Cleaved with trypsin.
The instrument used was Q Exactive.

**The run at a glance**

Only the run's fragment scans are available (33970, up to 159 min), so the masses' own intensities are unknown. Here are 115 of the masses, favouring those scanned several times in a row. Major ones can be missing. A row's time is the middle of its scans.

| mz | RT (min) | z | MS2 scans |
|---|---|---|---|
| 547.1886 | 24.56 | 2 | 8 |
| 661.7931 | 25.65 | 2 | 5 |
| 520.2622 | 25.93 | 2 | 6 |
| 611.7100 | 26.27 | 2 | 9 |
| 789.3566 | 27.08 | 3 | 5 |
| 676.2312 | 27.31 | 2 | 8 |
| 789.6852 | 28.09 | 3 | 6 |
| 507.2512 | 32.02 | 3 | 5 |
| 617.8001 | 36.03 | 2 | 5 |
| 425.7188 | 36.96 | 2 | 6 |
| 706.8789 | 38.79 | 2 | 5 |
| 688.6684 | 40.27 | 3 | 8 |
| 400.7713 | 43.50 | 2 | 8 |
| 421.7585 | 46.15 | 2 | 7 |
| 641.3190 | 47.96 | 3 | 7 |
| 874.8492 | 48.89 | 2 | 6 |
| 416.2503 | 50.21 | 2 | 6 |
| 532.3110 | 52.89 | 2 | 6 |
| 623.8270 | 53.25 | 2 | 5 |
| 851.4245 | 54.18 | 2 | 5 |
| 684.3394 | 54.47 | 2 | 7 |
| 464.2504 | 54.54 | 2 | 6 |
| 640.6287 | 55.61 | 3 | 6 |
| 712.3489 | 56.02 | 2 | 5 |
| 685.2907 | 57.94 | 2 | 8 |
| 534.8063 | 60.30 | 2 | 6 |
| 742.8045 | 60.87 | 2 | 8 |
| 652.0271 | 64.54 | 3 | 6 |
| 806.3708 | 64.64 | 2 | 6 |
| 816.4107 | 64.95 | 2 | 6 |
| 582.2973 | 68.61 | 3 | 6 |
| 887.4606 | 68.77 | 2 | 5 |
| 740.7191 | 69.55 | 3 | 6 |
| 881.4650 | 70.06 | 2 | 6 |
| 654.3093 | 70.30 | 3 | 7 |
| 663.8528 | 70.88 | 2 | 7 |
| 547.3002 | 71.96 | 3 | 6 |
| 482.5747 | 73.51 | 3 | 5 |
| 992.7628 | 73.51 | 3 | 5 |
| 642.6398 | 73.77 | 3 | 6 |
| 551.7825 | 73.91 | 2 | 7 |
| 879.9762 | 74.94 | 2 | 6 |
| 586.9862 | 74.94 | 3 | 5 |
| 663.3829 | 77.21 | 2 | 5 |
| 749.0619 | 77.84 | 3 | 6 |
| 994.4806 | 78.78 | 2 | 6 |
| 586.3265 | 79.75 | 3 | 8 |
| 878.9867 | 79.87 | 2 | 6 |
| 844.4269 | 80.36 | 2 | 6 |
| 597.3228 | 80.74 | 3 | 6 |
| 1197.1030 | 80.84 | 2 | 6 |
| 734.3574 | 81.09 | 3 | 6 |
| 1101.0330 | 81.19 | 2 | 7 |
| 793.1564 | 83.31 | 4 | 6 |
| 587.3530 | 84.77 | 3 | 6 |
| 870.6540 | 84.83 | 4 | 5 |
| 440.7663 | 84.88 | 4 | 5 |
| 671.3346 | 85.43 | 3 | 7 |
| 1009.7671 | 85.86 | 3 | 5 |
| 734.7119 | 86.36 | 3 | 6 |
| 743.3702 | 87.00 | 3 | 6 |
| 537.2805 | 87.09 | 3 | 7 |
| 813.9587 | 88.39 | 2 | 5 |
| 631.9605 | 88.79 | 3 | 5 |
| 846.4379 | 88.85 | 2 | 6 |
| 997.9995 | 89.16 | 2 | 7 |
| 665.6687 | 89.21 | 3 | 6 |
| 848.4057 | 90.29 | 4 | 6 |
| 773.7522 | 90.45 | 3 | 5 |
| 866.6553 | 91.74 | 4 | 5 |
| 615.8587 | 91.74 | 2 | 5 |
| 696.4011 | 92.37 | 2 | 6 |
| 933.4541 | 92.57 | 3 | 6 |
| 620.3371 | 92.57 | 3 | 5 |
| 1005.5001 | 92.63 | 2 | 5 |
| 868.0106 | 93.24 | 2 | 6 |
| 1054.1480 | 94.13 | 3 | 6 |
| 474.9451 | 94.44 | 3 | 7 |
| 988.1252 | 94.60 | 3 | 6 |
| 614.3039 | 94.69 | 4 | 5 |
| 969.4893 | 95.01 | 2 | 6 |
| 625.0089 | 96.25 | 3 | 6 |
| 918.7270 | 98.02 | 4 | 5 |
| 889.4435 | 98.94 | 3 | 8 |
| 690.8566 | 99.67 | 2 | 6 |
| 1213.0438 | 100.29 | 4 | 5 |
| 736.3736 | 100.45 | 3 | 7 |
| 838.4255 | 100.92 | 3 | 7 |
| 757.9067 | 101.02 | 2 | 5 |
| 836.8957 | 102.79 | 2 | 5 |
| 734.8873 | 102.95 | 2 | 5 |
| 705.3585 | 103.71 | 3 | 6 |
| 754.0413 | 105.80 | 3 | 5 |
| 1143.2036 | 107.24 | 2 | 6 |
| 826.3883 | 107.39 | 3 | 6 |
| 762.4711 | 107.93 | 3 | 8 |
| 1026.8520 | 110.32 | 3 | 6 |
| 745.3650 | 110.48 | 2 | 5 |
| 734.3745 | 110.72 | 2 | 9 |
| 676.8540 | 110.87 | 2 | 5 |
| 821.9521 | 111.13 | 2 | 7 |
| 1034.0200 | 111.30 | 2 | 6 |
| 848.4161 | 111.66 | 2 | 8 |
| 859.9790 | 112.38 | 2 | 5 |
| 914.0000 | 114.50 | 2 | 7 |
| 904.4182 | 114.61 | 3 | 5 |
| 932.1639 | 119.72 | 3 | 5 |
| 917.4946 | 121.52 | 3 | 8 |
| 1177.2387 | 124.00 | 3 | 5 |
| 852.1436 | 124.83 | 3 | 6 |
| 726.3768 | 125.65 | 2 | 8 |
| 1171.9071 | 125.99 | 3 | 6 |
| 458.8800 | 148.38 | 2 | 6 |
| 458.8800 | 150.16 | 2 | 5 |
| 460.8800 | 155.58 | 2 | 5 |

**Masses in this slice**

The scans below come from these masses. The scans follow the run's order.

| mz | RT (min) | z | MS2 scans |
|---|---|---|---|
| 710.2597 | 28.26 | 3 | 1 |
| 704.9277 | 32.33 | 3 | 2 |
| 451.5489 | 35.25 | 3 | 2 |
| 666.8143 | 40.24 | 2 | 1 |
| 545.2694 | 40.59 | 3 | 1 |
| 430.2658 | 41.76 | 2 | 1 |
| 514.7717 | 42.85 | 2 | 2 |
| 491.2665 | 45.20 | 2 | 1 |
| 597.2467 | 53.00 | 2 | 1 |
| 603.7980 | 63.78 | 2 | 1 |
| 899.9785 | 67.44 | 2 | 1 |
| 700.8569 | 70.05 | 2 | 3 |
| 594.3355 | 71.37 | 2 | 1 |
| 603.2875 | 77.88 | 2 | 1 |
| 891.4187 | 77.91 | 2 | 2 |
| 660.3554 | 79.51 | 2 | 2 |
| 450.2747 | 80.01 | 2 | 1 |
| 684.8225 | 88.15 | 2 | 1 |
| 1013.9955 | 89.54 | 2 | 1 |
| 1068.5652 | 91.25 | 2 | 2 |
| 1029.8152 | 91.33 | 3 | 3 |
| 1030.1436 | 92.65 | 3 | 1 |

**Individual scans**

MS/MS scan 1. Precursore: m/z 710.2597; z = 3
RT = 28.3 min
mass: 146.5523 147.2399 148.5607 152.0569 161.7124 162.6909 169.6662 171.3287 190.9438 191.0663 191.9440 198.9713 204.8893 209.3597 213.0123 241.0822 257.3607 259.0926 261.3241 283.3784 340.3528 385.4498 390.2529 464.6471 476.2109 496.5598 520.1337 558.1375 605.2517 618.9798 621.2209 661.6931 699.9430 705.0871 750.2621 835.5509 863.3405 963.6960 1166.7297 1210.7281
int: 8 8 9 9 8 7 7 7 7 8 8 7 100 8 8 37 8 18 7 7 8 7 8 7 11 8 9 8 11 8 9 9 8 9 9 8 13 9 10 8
Putative IDs:
* KM[Oxidation]DDDEEEEEEEEERGD | good
Annotation: 191.0663 is y2 | 476.2109 is y4 | 605.2517 is y5 | 863.3405 is y7 | 621.2209 is b5 | 750.2621 is b6

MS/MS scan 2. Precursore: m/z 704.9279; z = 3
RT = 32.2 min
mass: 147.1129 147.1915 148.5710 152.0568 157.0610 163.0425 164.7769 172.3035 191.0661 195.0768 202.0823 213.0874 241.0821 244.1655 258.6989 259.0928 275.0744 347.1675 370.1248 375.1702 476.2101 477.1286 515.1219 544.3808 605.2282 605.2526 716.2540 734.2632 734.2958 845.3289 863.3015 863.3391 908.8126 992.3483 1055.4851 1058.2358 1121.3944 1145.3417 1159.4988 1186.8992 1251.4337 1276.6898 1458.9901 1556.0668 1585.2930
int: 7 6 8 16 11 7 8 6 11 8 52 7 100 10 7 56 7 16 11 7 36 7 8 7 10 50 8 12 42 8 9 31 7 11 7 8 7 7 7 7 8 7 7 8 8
Compared with scan 1, the neutral mass is about 16.00 Da lighter. Shared peaks include scan 1's y2, y4, y5 and y7. Moved by the same mass: scan 1's b5 to 605.2282, b6 to 734.2632.
Putative IDs:
* KMDDDEEEEEEEEERGD | firm
Annotation: 191.0661 is y2 | 347.1675 is y3 | 476.2101 is y4 | 605.2526 is y5 | 734.2958 is y6 | 863.3391 is y7 | 375.1702 is b3 | 605.2282 is b5 | 734.2632 is b6 | 863.3015 is b7 | 992.3483 is b8 | 1121.3944 is b9 | 845.3289 is y7-H2O | 716.2540 is b6-H2O | 477.1286 is int MDDD

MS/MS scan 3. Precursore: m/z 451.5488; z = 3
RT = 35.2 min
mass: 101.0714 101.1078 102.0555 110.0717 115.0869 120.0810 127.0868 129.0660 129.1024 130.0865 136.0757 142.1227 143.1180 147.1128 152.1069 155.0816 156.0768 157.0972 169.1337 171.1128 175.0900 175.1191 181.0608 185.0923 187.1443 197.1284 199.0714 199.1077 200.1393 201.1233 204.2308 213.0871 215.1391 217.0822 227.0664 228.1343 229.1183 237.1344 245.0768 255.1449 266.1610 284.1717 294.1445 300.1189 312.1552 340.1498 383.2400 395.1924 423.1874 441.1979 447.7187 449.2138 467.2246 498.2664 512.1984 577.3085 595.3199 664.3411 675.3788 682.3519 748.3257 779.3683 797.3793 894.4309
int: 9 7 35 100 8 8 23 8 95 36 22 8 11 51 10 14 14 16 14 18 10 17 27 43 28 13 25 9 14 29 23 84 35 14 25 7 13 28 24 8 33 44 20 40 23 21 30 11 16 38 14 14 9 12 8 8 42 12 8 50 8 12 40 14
Putative IDs:
* EN[Deamidated]LTPDSPDVHK | firm
Annotation: 147.1128 is y1 | 284.1717 is y2 | 383.2400 is y3 | 498.2664 is y4 | 595.3199 is y5 | 682.3519 is y6 | 797.3793 is y7 | 894.4309 is y8 | 447.7187 is y8++ | 245.0768 is b2 | 129.1024 is y1-H2O | 130.0865 is y1-NH3 | 266.1610 is y2-H2O | 577.3085 is y5-H2O | 664.3411 is y6-H2O | 779.3683 is y7-H2O | 227.0664 is b2-H2O | 340.1498 is b3-H2O | 441.1979 is b4-H2O | 102.0555 is a1 | 217.0822 is a2 | 157.0972 is int SP-CO | 171.1128 is int TP-CO | 185.0923 is int SP | 187.1443 is int LT-CO | 197.1284 is int LT-H2O | 199.1077 is int TP | 201.1233 is int N[Deamidated]L-CO | 213.0871 is int PD | 215.1391 is int LT | 229.1183 is int N[Deamidated]L | 237.1344 is int VH | 300.1189 is int PDS | 312.1552 is int PDV | 449.2138 is int PDVH | 512.1984 is int PDSPD | 101.1078 is K immonium | 110.0717 is H immonium

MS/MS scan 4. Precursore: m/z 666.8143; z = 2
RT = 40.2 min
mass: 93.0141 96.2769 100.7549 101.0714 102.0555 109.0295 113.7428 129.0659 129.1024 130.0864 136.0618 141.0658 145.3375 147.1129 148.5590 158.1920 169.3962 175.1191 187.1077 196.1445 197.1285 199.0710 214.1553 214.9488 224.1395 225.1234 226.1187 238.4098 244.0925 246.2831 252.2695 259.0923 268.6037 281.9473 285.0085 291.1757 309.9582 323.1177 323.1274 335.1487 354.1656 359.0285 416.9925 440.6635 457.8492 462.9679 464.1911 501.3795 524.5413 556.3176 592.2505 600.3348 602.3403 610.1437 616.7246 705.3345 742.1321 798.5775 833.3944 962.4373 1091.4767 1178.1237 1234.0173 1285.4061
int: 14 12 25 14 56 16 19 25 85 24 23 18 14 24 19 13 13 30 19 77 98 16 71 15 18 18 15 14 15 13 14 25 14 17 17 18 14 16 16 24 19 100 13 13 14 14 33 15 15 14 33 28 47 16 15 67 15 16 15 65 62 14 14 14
Putative IDs:
* QIEEQLQEC[Carbamidomethyl]R | firm
Annotation: 175.1191 is y1 | 335.1487 is y2 | 464.1911 is y3 | 592.2505 is y4 | 705.3345 is y5 | 833.3944 is y6 | 962.4373 is y7 | 1091.4767 is y8 | 224.1395 is b2-H2O | 225.1234 is b2-NH3 | 354.1656 is b3-NH3 | 101.0714 is a1 | 214.1553 is a2 | 102.0555 is E immonium

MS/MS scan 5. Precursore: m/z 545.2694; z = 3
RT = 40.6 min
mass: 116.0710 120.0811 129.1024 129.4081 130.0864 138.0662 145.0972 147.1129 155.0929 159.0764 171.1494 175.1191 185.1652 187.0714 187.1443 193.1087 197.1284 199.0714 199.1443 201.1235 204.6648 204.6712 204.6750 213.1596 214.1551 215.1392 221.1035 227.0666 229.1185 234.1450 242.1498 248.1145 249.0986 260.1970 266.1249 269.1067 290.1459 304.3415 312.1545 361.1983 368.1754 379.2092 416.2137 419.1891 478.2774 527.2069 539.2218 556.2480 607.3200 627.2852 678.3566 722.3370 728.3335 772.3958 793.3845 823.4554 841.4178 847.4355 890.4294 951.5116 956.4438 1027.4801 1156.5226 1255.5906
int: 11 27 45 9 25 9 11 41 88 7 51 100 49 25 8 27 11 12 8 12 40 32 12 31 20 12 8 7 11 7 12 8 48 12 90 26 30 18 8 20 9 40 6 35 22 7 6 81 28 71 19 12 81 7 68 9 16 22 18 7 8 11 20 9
Putative IDs:
* HQLVEADITAHEDR | firm
Annotation: 175.1191 is y1 | 290.1459 is y2 | 419.1891 is y3 | 556.2480 is y4 | 627.2852 is y5 | 728.3335 is y6 | 841.4178 is y7 | 956.4438 is y8 | 1027.4801 is y9 | 1156.5226 is y10 | 1255.5906 is y11 | 266.1249 is b2 | 379.2092 is b3 | 478.2774 is b4 | 607.3200 is b5 | 678.3566 is b6 | 793.3845 is b7 | 539.2218 is y4-NH3 | 248.1145 is b2-H2O | 249.0986 is b2-NH3 | 361.1983 is b3-H2O | 159.0764 is int AD-CO | 185.1652 is int LV-CO | 187.0714 is int AD | 187.1443 is int IT-CO | 197.1284 is int IT-H2O | 201.1235 is int VE-CO | 213.1596 is int LV | 214.1551 is int QL-CO | 215.1392 is int IT | 229.1185 is int VE | 242.1498 is int QL

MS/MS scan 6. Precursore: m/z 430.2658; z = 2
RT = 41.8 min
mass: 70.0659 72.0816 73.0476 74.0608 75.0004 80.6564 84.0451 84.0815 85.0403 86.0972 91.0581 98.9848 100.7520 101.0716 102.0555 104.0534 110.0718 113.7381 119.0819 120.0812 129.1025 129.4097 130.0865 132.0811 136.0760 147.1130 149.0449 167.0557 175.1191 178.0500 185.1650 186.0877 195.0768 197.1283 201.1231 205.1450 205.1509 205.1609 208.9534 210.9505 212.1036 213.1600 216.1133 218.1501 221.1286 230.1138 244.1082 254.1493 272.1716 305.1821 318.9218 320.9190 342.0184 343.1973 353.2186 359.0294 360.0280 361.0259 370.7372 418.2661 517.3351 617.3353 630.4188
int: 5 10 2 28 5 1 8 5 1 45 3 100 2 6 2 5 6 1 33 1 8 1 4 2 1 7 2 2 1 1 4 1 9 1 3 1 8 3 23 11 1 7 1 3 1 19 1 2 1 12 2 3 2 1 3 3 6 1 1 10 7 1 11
Putative IDs:
* TQLVLSAK | firm
Annotation: 147.1130 is y1 | 218.1501 is y2 | 305.1821 is y3 | 418.2661 is y4 | 517.3351 is y5 | 630.4188 is y6 | 230.1138 is b2 | 343.1973 is b3 | 129.1025 is y1-H2O | 130.0865 is y1-NH3 | 201.1231 is y2-NH3 | 370.7372 is y7-H2O++ | 212.1036 is b2-H2O | 74.0608 is a1 | 72.0816 is V immonium | 84.0451 is Q-NH3 immonium | 84.0815 is K-NH3 immonium | 86.0972 is L/I immonium | 101.0716 is Q immonium

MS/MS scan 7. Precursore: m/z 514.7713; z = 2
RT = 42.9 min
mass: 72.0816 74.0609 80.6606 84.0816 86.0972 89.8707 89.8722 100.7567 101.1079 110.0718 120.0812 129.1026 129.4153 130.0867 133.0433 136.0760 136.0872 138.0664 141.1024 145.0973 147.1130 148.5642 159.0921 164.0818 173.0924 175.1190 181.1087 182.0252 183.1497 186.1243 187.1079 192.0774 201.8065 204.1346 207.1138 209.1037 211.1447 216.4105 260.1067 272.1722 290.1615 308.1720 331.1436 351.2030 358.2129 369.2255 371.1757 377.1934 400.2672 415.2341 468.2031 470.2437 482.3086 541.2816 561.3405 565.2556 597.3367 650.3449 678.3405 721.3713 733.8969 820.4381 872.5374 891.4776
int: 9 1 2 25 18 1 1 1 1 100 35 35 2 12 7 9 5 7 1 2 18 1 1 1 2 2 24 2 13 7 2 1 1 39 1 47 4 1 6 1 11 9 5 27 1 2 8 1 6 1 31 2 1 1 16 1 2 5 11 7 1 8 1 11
Putative IDs:
* HAVC[Carbamidomethyl]PIFGK | firm
Annotation: 147.1130 is y1 | 204.1346 is y2 | 351.2030 is y3 | 561.3405 is y5 | 721.3713 is y6 | 820.4381 is y7 | 891.4776 is y8 | 209.1037 is b2 | 308.1720 is b3 | 468.2031 is b4 | 565.2556 is b5 | 678.3405 is b6 | 129.1026 is y1-H2O | 130.0867 is y1-NH3 | 186.1243 is y2-H2O | 187.1079 is y2-NH3 | 290.1615 is b3-H2O | 181.1087 is a2 | 650.3449 is a6 | 183.1497 is int PI-CO | 211.1447 is int PI | 260.1067 is int VC[Carbamidomethyl] | 331.1436 is int AVC[Carbamidomethyl] | 358.2129 is int PIF | 371.1757 is int C[Carbamidomethyl]PI | 415.2341 is int PIFG | 470.2437 is int VC[Carbamidomethyl]PI | 72.0816 is V immonium | 84.0816 is K-NH3 immonium | 86.0972 is L/I immonium | 101.1079 is K immonium | 110.0718 is H immonium | 120.0812 is F immonium | 133.0433 is C(cam) immonium

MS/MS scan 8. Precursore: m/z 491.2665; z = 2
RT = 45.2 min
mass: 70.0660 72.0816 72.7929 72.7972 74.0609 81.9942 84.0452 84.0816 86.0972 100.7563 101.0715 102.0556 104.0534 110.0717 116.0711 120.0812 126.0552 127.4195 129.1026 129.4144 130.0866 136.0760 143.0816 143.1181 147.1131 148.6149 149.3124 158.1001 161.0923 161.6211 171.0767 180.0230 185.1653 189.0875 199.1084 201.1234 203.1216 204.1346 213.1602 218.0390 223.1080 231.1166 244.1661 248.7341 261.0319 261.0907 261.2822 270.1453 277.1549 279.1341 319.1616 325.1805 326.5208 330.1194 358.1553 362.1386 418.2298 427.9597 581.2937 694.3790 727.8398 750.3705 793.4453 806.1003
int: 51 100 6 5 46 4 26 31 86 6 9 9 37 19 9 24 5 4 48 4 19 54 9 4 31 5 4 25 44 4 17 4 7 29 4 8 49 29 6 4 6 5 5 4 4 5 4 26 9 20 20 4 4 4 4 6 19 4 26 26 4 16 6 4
Putative IDs:
* TSVLYVDGK | firm
Annotation: 147.1131 is y1 | 204.1346 is y2 | 319.1616 is y3 | 418.2298 is y4 | 581.2937 is y5 | 694.3790 is y6 | 793.4453 is y7 | 189.0875 is b2 | 129.1026 is y1-H2O | 130.0866 is y1-NH3 | 171.0767 is b2-H2O | 270.1453 is b3-H2O | 74.0609 is a1 | 161.0923 is a2 | 185.1653 is int VL-CO | 213.1602 is int VL | 277.1549 is int LY | 72.0816 is V immonium | 84.0816 is K-NH3 immonium | 86.0972 is L/I immonium | 136.0760 is Y immonium

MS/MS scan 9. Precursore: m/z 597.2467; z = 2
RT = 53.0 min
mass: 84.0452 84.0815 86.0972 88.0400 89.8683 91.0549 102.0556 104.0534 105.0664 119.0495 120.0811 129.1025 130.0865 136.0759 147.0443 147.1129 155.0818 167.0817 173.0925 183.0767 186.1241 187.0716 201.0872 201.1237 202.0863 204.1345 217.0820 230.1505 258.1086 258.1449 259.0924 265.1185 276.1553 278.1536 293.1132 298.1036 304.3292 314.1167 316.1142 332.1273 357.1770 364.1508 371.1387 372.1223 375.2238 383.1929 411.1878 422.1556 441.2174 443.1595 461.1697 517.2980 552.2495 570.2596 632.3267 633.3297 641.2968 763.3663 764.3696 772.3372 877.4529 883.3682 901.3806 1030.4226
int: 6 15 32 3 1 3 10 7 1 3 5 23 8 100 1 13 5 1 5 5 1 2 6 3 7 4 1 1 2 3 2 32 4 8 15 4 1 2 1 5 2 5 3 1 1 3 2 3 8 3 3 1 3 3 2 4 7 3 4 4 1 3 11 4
Putative IDs:
* YEEMAEYMK | firm
Annotation: 147.1129 is y1 | 278.1536 is y2 | 441.2174 is y3 | 570.2596 is y4 | 641.2968 is y5 | 772.3372 is y6 | 901.3806 is y7 | 1030.4226 is y8 | 293.1132 is b2 | 422.1556 is b3 | 129.1025 is y1-H2O | 130.0865 is y1-NH3 | 552.2495 is y4-H2O | 883.3682 is y7-H2O | 265.1185 is a2 | 259.0924 is int EE | 314.1167 is int EMA-H2O | 332.1273 is int EMA | 364.1508 is int AEY | 461.1697 is int EEMA | 84.0452 is E-H2O immonium | 84.0815 is K-NH3 immonium | 102.0556 is E immonium | 104.0534 is M immonium | 136.0759 is Y immonium
Probably co-isolated: EADLMDAAVEK (2+), giving 201.0872 is b2 | 276.1553 is y2 | 316.1142 is b3 | 375.2238 is y3 | 517.2980 is y5 | 632.3267 is y6 | 763.3663 is y7

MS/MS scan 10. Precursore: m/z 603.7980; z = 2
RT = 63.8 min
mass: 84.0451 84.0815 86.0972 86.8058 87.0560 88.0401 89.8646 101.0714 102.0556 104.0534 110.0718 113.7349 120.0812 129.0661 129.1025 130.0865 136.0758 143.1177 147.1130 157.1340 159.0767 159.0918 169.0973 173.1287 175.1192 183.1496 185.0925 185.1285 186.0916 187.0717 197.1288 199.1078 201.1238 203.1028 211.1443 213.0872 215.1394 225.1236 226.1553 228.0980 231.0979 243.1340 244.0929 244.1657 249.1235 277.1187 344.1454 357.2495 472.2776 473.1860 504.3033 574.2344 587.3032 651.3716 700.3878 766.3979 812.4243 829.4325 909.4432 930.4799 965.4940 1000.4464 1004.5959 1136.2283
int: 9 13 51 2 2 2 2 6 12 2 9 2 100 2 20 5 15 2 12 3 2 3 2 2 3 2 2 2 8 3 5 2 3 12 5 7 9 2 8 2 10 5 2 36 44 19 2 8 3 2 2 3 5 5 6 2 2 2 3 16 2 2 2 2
Putative IDs:
* FETELDDLPK | firm
Annotation: 147.1130 is y1 | 244.1657 is y2 | 357.2495 is y3 | 472.2776 is y4 | 587.3032 is y5 | 700.3878 is y6 | 829.4325 is y7 | 930.4799 is y8 | 277.1187 is b2 | 129.1025 is y1-H2O | 130.0865 is y1-NH3 | 226.1553 is y2-H2O | 249.1235 is a2 | 183.1496 is int LP-CO | 203.1028 is int ET-CO | 211.1443 is int LP | 213.0872 is int ET-H2O | 215.1394 is int EL-CO | 225.1236 is int EL-H2O | 231.0979 is int ET | 243.1340 is int EL | 344.1454 is int LDD | 473.1860 is int ELDD | 84.0451 is E-H2O immonium | 84.0815 is K-NH3 immonium | 86.0972 is L/I immonium | 88.0401 is D immonium | 102.0556 is E immonium | 120.0812 is F immonium

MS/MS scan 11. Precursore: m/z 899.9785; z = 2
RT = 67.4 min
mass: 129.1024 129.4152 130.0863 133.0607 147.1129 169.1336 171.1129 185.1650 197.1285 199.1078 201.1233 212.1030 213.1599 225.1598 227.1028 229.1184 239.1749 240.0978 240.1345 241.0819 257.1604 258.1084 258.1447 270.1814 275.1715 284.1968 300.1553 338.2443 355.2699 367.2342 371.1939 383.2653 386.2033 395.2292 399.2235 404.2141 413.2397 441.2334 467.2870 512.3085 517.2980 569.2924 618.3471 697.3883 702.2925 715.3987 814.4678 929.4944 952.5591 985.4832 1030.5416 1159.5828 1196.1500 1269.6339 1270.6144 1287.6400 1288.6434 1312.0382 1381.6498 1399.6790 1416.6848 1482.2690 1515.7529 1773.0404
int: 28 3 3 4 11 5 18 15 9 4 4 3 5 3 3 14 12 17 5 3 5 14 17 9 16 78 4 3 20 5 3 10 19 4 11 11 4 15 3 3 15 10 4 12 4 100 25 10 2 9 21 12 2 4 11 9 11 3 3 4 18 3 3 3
Putative IDs:
* LGLVEQETDVPTLEQK | firm
Annotation: 147.1129 is y1 | 275.1715 is y2 | 404.2141 is y3 | 517.2980 is y4 | 618.3471 is y5 | 715.3987 is y6 | 814.4678 is y7 | 929.4944 is y8 | 1030.5416 is y9 | 1159.5828 is y10 | 1287.6400 is y11 | 1416.6848 is y12 | 1515.7529 is y13 | 171.1129 is b2 | 284.1968 is b3 | 383.2653 is b4 | 512.3085 is b5 | 985.4832 is b9 | 129.1024 is y1-H2O | 130.0863 is y1-NH3 | 257.1604 is y2-H2O | 258.1447 is y2-NH3 | 386.2033 is y3-H2O | 697.3883 is y6-H2O | 1269.6339 is y11-H2O | 1270.6144 is y11-NH3 | 355.2699 is a4 | 169.1336 is int VP-CO | 185.1650 is int LV-CO | 197.1285 is int VP | 199.1078 is int PT | 201.1233 is int VE-CO | 213.1599 is int LV | 229.1184 is int VE | 240.0978 is int EQ-H2O | 258.1084 is int EQ | 270.1814 is int GLV | 371.1939 is int LEQ | 399.2235 is int GLVE | 441.2334 is int PTLE | 569.2924 is int PTLEQ | 1288.6434 is y11 isotope

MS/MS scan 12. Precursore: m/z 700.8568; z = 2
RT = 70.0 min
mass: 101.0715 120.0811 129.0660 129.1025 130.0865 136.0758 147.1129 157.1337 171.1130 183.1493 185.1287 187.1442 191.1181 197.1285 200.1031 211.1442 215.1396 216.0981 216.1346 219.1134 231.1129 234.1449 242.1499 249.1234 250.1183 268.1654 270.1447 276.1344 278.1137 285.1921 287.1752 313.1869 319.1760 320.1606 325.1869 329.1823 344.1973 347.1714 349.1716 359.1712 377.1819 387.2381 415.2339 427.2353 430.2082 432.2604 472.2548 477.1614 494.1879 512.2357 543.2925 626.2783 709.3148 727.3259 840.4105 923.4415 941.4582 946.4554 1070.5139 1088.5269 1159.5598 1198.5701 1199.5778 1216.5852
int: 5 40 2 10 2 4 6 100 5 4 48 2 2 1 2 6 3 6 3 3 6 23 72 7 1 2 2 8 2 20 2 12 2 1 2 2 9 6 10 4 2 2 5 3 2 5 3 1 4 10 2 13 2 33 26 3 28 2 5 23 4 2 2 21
Putative IDs:
* ALGAFTLTNYDSK | firm
Annotation: 147.1129 is y1 | 234.1449 is y2 | 349.1716 is y3 | 512.2357 is y4 | 626.2783 is y5 | 727.3259 is y6 | 840.4105 is y7 | 941.4582 is y8 | 1088.5269 is y9 | 1159.5598 is y10 | 1216.5852 is y11 | 185.1287 is b2 | 242.1499 is b3 | 313.1869 is b4 | 129.1025 is y1-H2O | 130.0865 is y1-NH3 | 216.1346 is y2-H2O | 709.3148 is y6-H2O | 923.4415 is y8-H2O | 1070.5139 is y9-H2O | 1198.5701 is y11-H2O | 543.2925 is b6-H2O | 157.1337 is a2 | 285.1921 is a4 | 101.0715 is int GA-CO | 129.0660 is int GA | 171.1130 is int LG | 187.1442 is int TL-CO | 191.1181 is int AF-CO | 197.1285 is int TL-H2O | 215.1396 is int TL | 216.0981 is int TN | 219.1134 is int AF | 231.1129 is int FT-H2O | 249.1234 is int FT | 250.1183 is int NY-CO | 276.1344 is int GAF | 278.1137 is int NY | 320.1606 is int AFT | 329.1823 is int LTN | 377.1819 is int GAFT | 494.1879 is int TNYD | 120.0811 is F immonium | 136.0758 is Y immonium | 1199.5778 is y11-H2O isotope

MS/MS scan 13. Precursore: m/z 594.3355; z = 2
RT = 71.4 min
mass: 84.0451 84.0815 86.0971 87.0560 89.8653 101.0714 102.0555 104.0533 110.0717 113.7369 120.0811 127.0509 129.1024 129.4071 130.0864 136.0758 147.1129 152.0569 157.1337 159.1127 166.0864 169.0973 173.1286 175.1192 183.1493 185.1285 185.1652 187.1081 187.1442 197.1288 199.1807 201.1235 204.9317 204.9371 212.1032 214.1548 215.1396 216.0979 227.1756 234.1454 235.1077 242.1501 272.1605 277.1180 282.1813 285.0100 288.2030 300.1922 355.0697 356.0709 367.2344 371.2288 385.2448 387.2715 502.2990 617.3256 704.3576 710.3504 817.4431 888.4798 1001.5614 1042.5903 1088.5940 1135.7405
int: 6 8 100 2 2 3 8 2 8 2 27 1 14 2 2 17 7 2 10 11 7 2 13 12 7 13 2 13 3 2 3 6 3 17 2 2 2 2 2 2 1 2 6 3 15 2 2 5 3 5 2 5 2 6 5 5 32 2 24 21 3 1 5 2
Putative IDs:
* VSLALSDDVLR | firm
Annotation: 175.1192 is y1 | 288.2030 is y2 | 387.2715 is y3 | 502.2990 is y4 | 617.3256 is y5 | 704.3576 is y6 | 817.4431 is y7 | 888.4798 is y8 | 1001.5614 is y9 | 1088.5940 is y10 | 187.1081 is b2 | 300.1922 is b3 | 371.2288 is b4 | 169.0973 is b2-H2O | 282.1813 is b3-H2O | 159.1127 is a2 | 157.1337 is int LA-CO | 173.1286 is int SL-CO | 185.1285 is int LA | 201.1235 is int SL | 272.1605 is int SLA | 385.2448 is int SLAL | 86.0971 is L/I immonium

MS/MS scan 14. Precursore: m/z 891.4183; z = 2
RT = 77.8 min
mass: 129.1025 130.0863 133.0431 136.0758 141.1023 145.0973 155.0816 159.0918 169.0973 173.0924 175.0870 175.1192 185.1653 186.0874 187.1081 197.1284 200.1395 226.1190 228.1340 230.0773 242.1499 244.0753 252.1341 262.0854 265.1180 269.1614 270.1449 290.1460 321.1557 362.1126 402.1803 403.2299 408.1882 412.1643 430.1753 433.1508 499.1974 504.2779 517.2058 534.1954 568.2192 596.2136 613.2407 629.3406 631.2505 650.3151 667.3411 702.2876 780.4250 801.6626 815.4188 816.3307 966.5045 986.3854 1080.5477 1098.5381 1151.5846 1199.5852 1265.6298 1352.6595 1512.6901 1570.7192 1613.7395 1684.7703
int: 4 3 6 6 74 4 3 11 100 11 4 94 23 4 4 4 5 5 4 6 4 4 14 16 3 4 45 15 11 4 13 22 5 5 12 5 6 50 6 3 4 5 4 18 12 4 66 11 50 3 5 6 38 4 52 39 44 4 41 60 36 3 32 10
Putative IDs: no confident match

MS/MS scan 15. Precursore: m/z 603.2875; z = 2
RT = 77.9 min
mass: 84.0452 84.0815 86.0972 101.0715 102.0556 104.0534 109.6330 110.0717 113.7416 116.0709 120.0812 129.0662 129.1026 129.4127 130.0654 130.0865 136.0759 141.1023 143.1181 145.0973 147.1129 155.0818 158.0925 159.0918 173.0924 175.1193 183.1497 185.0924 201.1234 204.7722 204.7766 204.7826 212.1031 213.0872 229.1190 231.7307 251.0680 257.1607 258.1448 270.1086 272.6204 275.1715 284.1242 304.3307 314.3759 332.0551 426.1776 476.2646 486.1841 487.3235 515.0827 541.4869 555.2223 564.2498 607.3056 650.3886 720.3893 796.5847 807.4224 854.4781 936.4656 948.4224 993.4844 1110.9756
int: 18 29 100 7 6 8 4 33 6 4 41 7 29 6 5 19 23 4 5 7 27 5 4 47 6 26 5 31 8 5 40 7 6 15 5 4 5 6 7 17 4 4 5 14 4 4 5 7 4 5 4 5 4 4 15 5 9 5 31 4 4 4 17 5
Putative IDs:
* DPGESIMGLMR | firm
Annotation: 175.1193 is y1 | 476.2646 is y4 | 607.3056 is y5 | 720.3893 is y6 | 807.4224 is y7 | 936.4656 is y8 | 993.4844 is y9 | 213.0872 is b2 | 270.1086 is b3 | 486.1841 is b5 | 158.0925 is y1-NH3 | 185.0924 is a2 | 284.1242 is int PGE | 84.0452 is E-H2O immonium | 86.0972 is L/I immonium | 102.0556 is E immonium | 104.0534 is M immonium

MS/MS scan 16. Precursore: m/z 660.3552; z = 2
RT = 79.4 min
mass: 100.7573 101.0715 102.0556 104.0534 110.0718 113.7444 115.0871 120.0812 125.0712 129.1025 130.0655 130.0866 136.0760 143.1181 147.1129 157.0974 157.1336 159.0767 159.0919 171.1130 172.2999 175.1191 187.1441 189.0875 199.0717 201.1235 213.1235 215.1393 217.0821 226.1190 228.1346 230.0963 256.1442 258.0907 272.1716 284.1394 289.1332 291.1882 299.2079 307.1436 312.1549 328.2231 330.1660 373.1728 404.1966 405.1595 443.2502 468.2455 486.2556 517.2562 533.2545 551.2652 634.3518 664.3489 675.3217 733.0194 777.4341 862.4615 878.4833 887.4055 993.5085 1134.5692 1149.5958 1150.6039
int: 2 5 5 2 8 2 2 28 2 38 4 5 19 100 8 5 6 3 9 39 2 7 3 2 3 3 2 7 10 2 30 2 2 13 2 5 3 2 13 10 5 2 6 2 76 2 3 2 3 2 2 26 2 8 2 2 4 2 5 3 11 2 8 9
Putative IDs:
* AVGVDTLLFPC[Carbamidomethyl]K | firm
Annotation: 147.1129 is y1 | 307.1436 is y2 | 404.1966 is y3 | 551.2652 is y4 | 664.3489 is y5 | 777.4341 is y6 | 878.4833 is y7 | 993.5085 is y8 | 1149.5958 is y10 | 171.1130 is b2 | 228.1346 is b3 | 129.1025 is y1-H2O | 130.0866 is y1-NH3 | 289.1332 is y2-H2O | 533.2545 is y4-H2O | 143.1181 is a2 | 157.0974 is int VG | 187.1441 is int TL-CO | 189.0875 is int DT-CO | 199.0717 is int DT-H2O | 215.1393 is int TL | 217.0821 is int DT | 230.0963 is int PC[Carbamidomethyl]-CO | 258.0907 is int PC[Carbamidomethyl] | 312.1549 is int DTL-H2O | 328.2231 is int TLL | 330.1660 is int DTL | 373.1728 is int GVDT | 405.1595 is int FPC[Carbamidomethyl] | 443.2502 is int DTLL | 120.0812 is F immonium | 1150.6039 is y10 isotope

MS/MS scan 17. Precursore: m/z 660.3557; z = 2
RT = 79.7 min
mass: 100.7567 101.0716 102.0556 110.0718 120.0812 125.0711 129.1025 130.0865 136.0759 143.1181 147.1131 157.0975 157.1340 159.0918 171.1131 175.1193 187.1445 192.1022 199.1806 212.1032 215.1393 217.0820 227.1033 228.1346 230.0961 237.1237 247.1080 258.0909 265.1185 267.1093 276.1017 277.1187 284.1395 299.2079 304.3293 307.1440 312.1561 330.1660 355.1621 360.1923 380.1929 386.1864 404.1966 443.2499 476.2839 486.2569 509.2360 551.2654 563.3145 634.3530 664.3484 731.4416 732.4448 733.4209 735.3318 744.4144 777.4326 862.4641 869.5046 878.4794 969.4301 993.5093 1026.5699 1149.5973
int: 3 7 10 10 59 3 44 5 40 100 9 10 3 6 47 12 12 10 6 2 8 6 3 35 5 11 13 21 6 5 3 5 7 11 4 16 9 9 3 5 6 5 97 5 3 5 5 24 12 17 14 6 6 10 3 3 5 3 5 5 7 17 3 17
The same precursor as scan 16 and at about the same time. The peaks in common include scan 16's y2, y3, y4, y5, y6, y7, y8 and y10.
Putative IDs:
* AVGVDTLLFPC[Carbamidomethyl]K | firm
Annotation: 147.1131 is y1 | 307.1440 is y2 | 404.1966 is y3 | 551.2654 is y4 | 664.3484 is y5 | 777.4326 is y6 | 878.4794 is y7 | 993.5093 is y8 | 1149.5973 is y10 | 171.1131 is b2 | 228.1346 is b3 | 129.1025 is y1-H2O | 130.0865 is y1-NH3 | 386.1864 is y3-H2O | 143.1181 is a2 | 157.0975 is int VG | 187.1445 is int TL-CO | 215.1393 is int TL | 217.0820 is int DT | 230.0961 is int PC[Carbamidomethyl]-CO | 258.0909 is int PC[Carbamidomethyl] | 312.1561 is int DTL-H2O | 330.1660 is int DTL | 443.2499 is int DTLL | 120.0812 is F immonium

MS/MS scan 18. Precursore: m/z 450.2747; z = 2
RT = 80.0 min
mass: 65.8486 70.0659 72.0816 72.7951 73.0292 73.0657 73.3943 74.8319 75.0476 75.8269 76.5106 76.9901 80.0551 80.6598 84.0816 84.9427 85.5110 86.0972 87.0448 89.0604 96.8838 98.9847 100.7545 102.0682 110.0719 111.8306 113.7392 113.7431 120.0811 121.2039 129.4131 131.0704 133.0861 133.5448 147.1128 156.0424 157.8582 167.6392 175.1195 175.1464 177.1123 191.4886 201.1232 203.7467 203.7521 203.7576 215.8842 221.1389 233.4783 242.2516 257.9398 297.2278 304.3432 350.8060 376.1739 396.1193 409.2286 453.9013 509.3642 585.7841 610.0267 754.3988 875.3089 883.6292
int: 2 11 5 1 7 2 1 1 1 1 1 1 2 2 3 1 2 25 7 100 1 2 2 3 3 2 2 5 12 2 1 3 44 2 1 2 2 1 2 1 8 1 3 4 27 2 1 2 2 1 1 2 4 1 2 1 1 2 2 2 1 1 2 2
Putative IDs: no peptide assigned

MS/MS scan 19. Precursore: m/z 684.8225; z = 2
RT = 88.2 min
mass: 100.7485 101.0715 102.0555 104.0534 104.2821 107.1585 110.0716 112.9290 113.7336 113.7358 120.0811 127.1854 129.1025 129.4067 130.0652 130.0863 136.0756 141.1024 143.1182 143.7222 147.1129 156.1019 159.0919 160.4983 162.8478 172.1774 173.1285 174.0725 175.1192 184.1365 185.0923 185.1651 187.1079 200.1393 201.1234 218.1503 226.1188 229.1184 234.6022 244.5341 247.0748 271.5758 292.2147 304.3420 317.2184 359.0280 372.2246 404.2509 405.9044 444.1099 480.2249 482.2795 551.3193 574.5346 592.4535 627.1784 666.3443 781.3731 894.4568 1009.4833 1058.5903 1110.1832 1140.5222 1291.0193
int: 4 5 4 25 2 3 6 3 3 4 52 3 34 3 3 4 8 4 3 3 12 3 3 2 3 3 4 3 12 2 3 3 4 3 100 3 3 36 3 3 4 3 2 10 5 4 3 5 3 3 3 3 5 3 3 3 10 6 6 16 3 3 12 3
Putative IDs:
* DIMDLDDFSGLK | firm
Annotation: 147.1129 is y1 | 317.2184 is y3 | 404.2509 is y4 | 551.3193 is y5 | 666.3443 is y6 | 781.3731 is y7 | 894.4568 is y8 | 1009.4833 is y9 | 1140.5222 is y10 | 229.1184 is b2 | 129.1025 is y1-H2O | 130.0863 is y1-NH3 | 201.1234 is a2 | 247.0748 is int MD | 104.0534 is M immonium | 120.0811 is F immonium

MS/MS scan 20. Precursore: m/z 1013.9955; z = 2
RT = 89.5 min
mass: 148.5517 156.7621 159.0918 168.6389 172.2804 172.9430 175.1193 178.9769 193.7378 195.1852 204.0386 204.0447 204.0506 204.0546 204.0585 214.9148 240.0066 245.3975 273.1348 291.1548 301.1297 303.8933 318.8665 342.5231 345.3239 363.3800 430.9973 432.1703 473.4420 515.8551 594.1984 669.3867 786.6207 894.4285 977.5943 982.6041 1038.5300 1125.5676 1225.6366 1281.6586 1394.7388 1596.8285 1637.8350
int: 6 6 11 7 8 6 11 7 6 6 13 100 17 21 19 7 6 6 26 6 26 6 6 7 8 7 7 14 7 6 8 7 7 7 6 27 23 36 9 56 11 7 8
Putative IDs:
* NWMNSIGVSPYVNNLYR | good
Annotation: 175.1193 is y1 | 1038.5300 is y8 | 1125.5676 is y9 | 1281.6586 is y11 | 1394.7388 is y12 | 301.1297 is b2 | 432.1703 is b3 | 273.1348 is a2 | 159.0918 is W immonium

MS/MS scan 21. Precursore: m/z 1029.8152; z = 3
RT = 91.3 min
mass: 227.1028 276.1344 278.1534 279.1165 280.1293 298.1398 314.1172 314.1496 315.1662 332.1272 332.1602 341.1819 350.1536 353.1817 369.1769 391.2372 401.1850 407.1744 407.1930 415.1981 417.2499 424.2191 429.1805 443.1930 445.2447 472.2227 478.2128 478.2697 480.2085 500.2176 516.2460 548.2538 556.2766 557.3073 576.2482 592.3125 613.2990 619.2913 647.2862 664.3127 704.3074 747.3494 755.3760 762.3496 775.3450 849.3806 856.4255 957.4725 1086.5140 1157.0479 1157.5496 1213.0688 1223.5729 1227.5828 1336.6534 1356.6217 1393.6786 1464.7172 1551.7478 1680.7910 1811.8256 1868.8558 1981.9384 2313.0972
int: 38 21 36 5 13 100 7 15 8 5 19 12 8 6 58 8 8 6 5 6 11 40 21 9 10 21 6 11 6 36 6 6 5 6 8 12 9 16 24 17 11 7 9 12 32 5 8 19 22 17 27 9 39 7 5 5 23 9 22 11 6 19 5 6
Putative IDs:
* APEAMFQPSFLGMESAGIHETTYNSIMK | firm
Annotation: 278.1534 is y2 | 391.2372 is y3 | 478.2697 is y4 | 592.3125 is y5 | 755.3760 is y6 | 856.4255 is y7 | 957.4725 is y8 | 1086.5140 is y9 | 1223.5729 is y10 | 1336.6534 is y11 | 1393.6786 is y12 | 1464.7172 is y13 | 1551.7478 is y14 | 1680.7910 is y15 | 1811.8256 is y16 | 1868.8558 is y17 | 1981.9384 is y18 | 2313.0972 is y21 | 1157.0479 is y21++ | 298.1398 is b3 | 369.1769 is b4 | 500.2176 is b5 | 647.2862 is b6 | 775.3450 is b7 | 280.1293 is b3-H2O | 341.1819 is a4 | 472.2227 is a5 | 619.2913 is a6 | 747.3494 is a7 | 227.1028 is int PE | 276.1344 is int FQ | 279.1165 is int MF | 314.1172 is int EAM-H2O | 314.1496 is int PSF-H2O | 315.1662 is int NSI | 332.1272 is int EAM | 332.1602 is int PSF | 350.1536 is int AMF | 407.1744 is int MFQ | 429.1805 is int PEAM | 445.2447 is int PSFL | 478.2128 is int AMFQ | 480.2085 is int TTYN | 576.2482 is int PEAMF | 704.3074 is int PEAMFQ | 1157.5496 is y21++ isotope

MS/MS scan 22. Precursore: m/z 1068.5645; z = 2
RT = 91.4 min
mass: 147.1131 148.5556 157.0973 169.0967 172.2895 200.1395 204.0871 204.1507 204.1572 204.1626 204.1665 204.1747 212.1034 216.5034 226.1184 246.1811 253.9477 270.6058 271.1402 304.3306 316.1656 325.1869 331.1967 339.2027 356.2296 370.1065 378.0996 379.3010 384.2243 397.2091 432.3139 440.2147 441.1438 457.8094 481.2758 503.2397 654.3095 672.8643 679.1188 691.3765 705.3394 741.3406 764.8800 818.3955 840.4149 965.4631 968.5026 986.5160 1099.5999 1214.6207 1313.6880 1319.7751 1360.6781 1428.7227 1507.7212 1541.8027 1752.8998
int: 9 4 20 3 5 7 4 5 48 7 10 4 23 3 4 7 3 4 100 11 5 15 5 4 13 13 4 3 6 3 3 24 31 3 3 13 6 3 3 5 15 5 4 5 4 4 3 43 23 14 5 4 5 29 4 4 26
Putative IDs:
* GVNLPNIDVDLPALSEQDVK | firm
Annotation: 147.1131 is y1 | 246.1811 is y2 | 705.3394 is y6 | 986.5160 is y9 | 1099.5999 is y10 | 1214.6207 is y11 | 1313.6880 is y12 | 1428.7227 is y13 | 1541.8027 is y14 | 1752.8998 is y16 | 157.0973 is b2 | 271.1402 is b3 | 384.2243 is b4 | 481.2758 is b5 | 968.5026 is y9-H2O | 691.3765 is b7-NH3 | 356.2296 is a4 | 169.0967 is int PA | 212.1034 is int PN | 325.1869 is int NLP | 397.2091 is int DLPA | 440.2147 is int PNID | 654.3095 is int PNIDVD

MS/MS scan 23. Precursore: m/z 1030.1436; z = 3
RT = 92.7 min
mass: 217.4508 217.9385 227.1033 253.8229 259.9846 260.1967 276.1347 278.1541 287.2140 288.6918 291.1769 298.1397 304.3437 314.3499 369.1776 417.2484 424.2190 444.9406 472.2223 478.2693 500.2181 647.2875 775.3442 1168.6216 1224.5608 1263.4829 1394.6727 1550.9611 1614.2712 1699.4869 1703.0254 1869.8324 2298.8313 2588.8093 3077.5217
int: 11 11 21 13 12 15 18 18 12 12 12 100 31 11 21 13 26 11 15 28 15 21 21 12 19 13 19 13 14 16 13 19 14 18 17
Relative to scan 21, the neutral mass is about 0.99 Da heavier. Shared peaks include that scan's b3, b4, b5, b6, b7, y2 and y4. Moved by the same mass: scan 21's y10 to 1224.5608, y12 to 1394.6727, y17 to 1869.8324.
Putative IDs:
* APEAMFQPSFLGMESAGIHETTYN[Deamidated]SIMK | good
Annotation: 278.1541 is y2 | 478.2693 is y4 | 1224.5608 is y10 | 1394.6727 is y12 | 1869.8324 is y17 | 298.1397 is b3 | 369.1776 is b4 | 500.2181 is b5 | 647.2875 is b6 | 775.3442 is b7 | 472.2223 is a5 | 227.1033 is int PE | 276.1347 is int FQ

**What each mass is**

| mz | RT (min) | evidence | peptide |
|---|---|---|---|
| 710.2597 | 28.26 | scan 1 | KM[Oxidation]DDDEEEEEEEEERGD |
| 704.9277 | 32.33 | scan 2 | KMDDDEEEEEEEEERGD |
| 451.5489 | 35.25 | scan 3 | EN[Deamidated]LTPDSPDVHK |
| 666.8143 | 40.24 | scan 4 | QIEEQLQEC[Carbamidomethyl]R |
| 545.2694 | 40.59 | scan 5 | HQLVEADITAHEDR |
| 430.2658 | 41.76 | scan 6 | TQLVLSAK |
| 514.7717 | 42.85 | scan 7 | HAVC[Carbamidomethyl]PIFGK |
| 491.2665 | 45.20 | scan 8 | TSVLYVDGK |
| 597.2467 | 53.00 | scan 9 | YEEMAEYMK |
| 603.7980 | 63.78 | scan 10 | FETELDDLPK |
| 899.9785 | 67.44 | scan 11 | LGLVEQETDVPTLEQK |
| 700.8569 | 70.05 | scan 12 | ALGAFTLTNYDSK |
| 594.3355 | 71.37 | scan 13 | VSLALSDDVLR |
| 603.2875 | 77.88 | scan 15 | DPGESIMGLMR |
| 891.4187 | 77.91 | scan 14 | unknown |
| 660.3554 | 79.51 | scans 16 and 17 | AVGVDTLLFPC[Carbamidomethyl]K |
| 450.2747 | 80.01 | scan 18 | unknown |
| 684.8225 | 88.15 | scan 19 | DIMDLDDFSGLK |
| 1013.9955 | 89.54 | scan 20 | NWMNSIGVSPYVNNLYR |
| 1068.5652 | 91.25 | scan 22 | GVNLPNIDVDLPALSEQDVK |
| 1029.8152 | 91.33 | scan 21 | APEAMFQPSFLGMESAGIHETTYNSIMK |
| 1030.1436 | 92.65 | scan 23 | APEAMFQPSFLGMESAGIHETTYN[Deamidated]SIMK |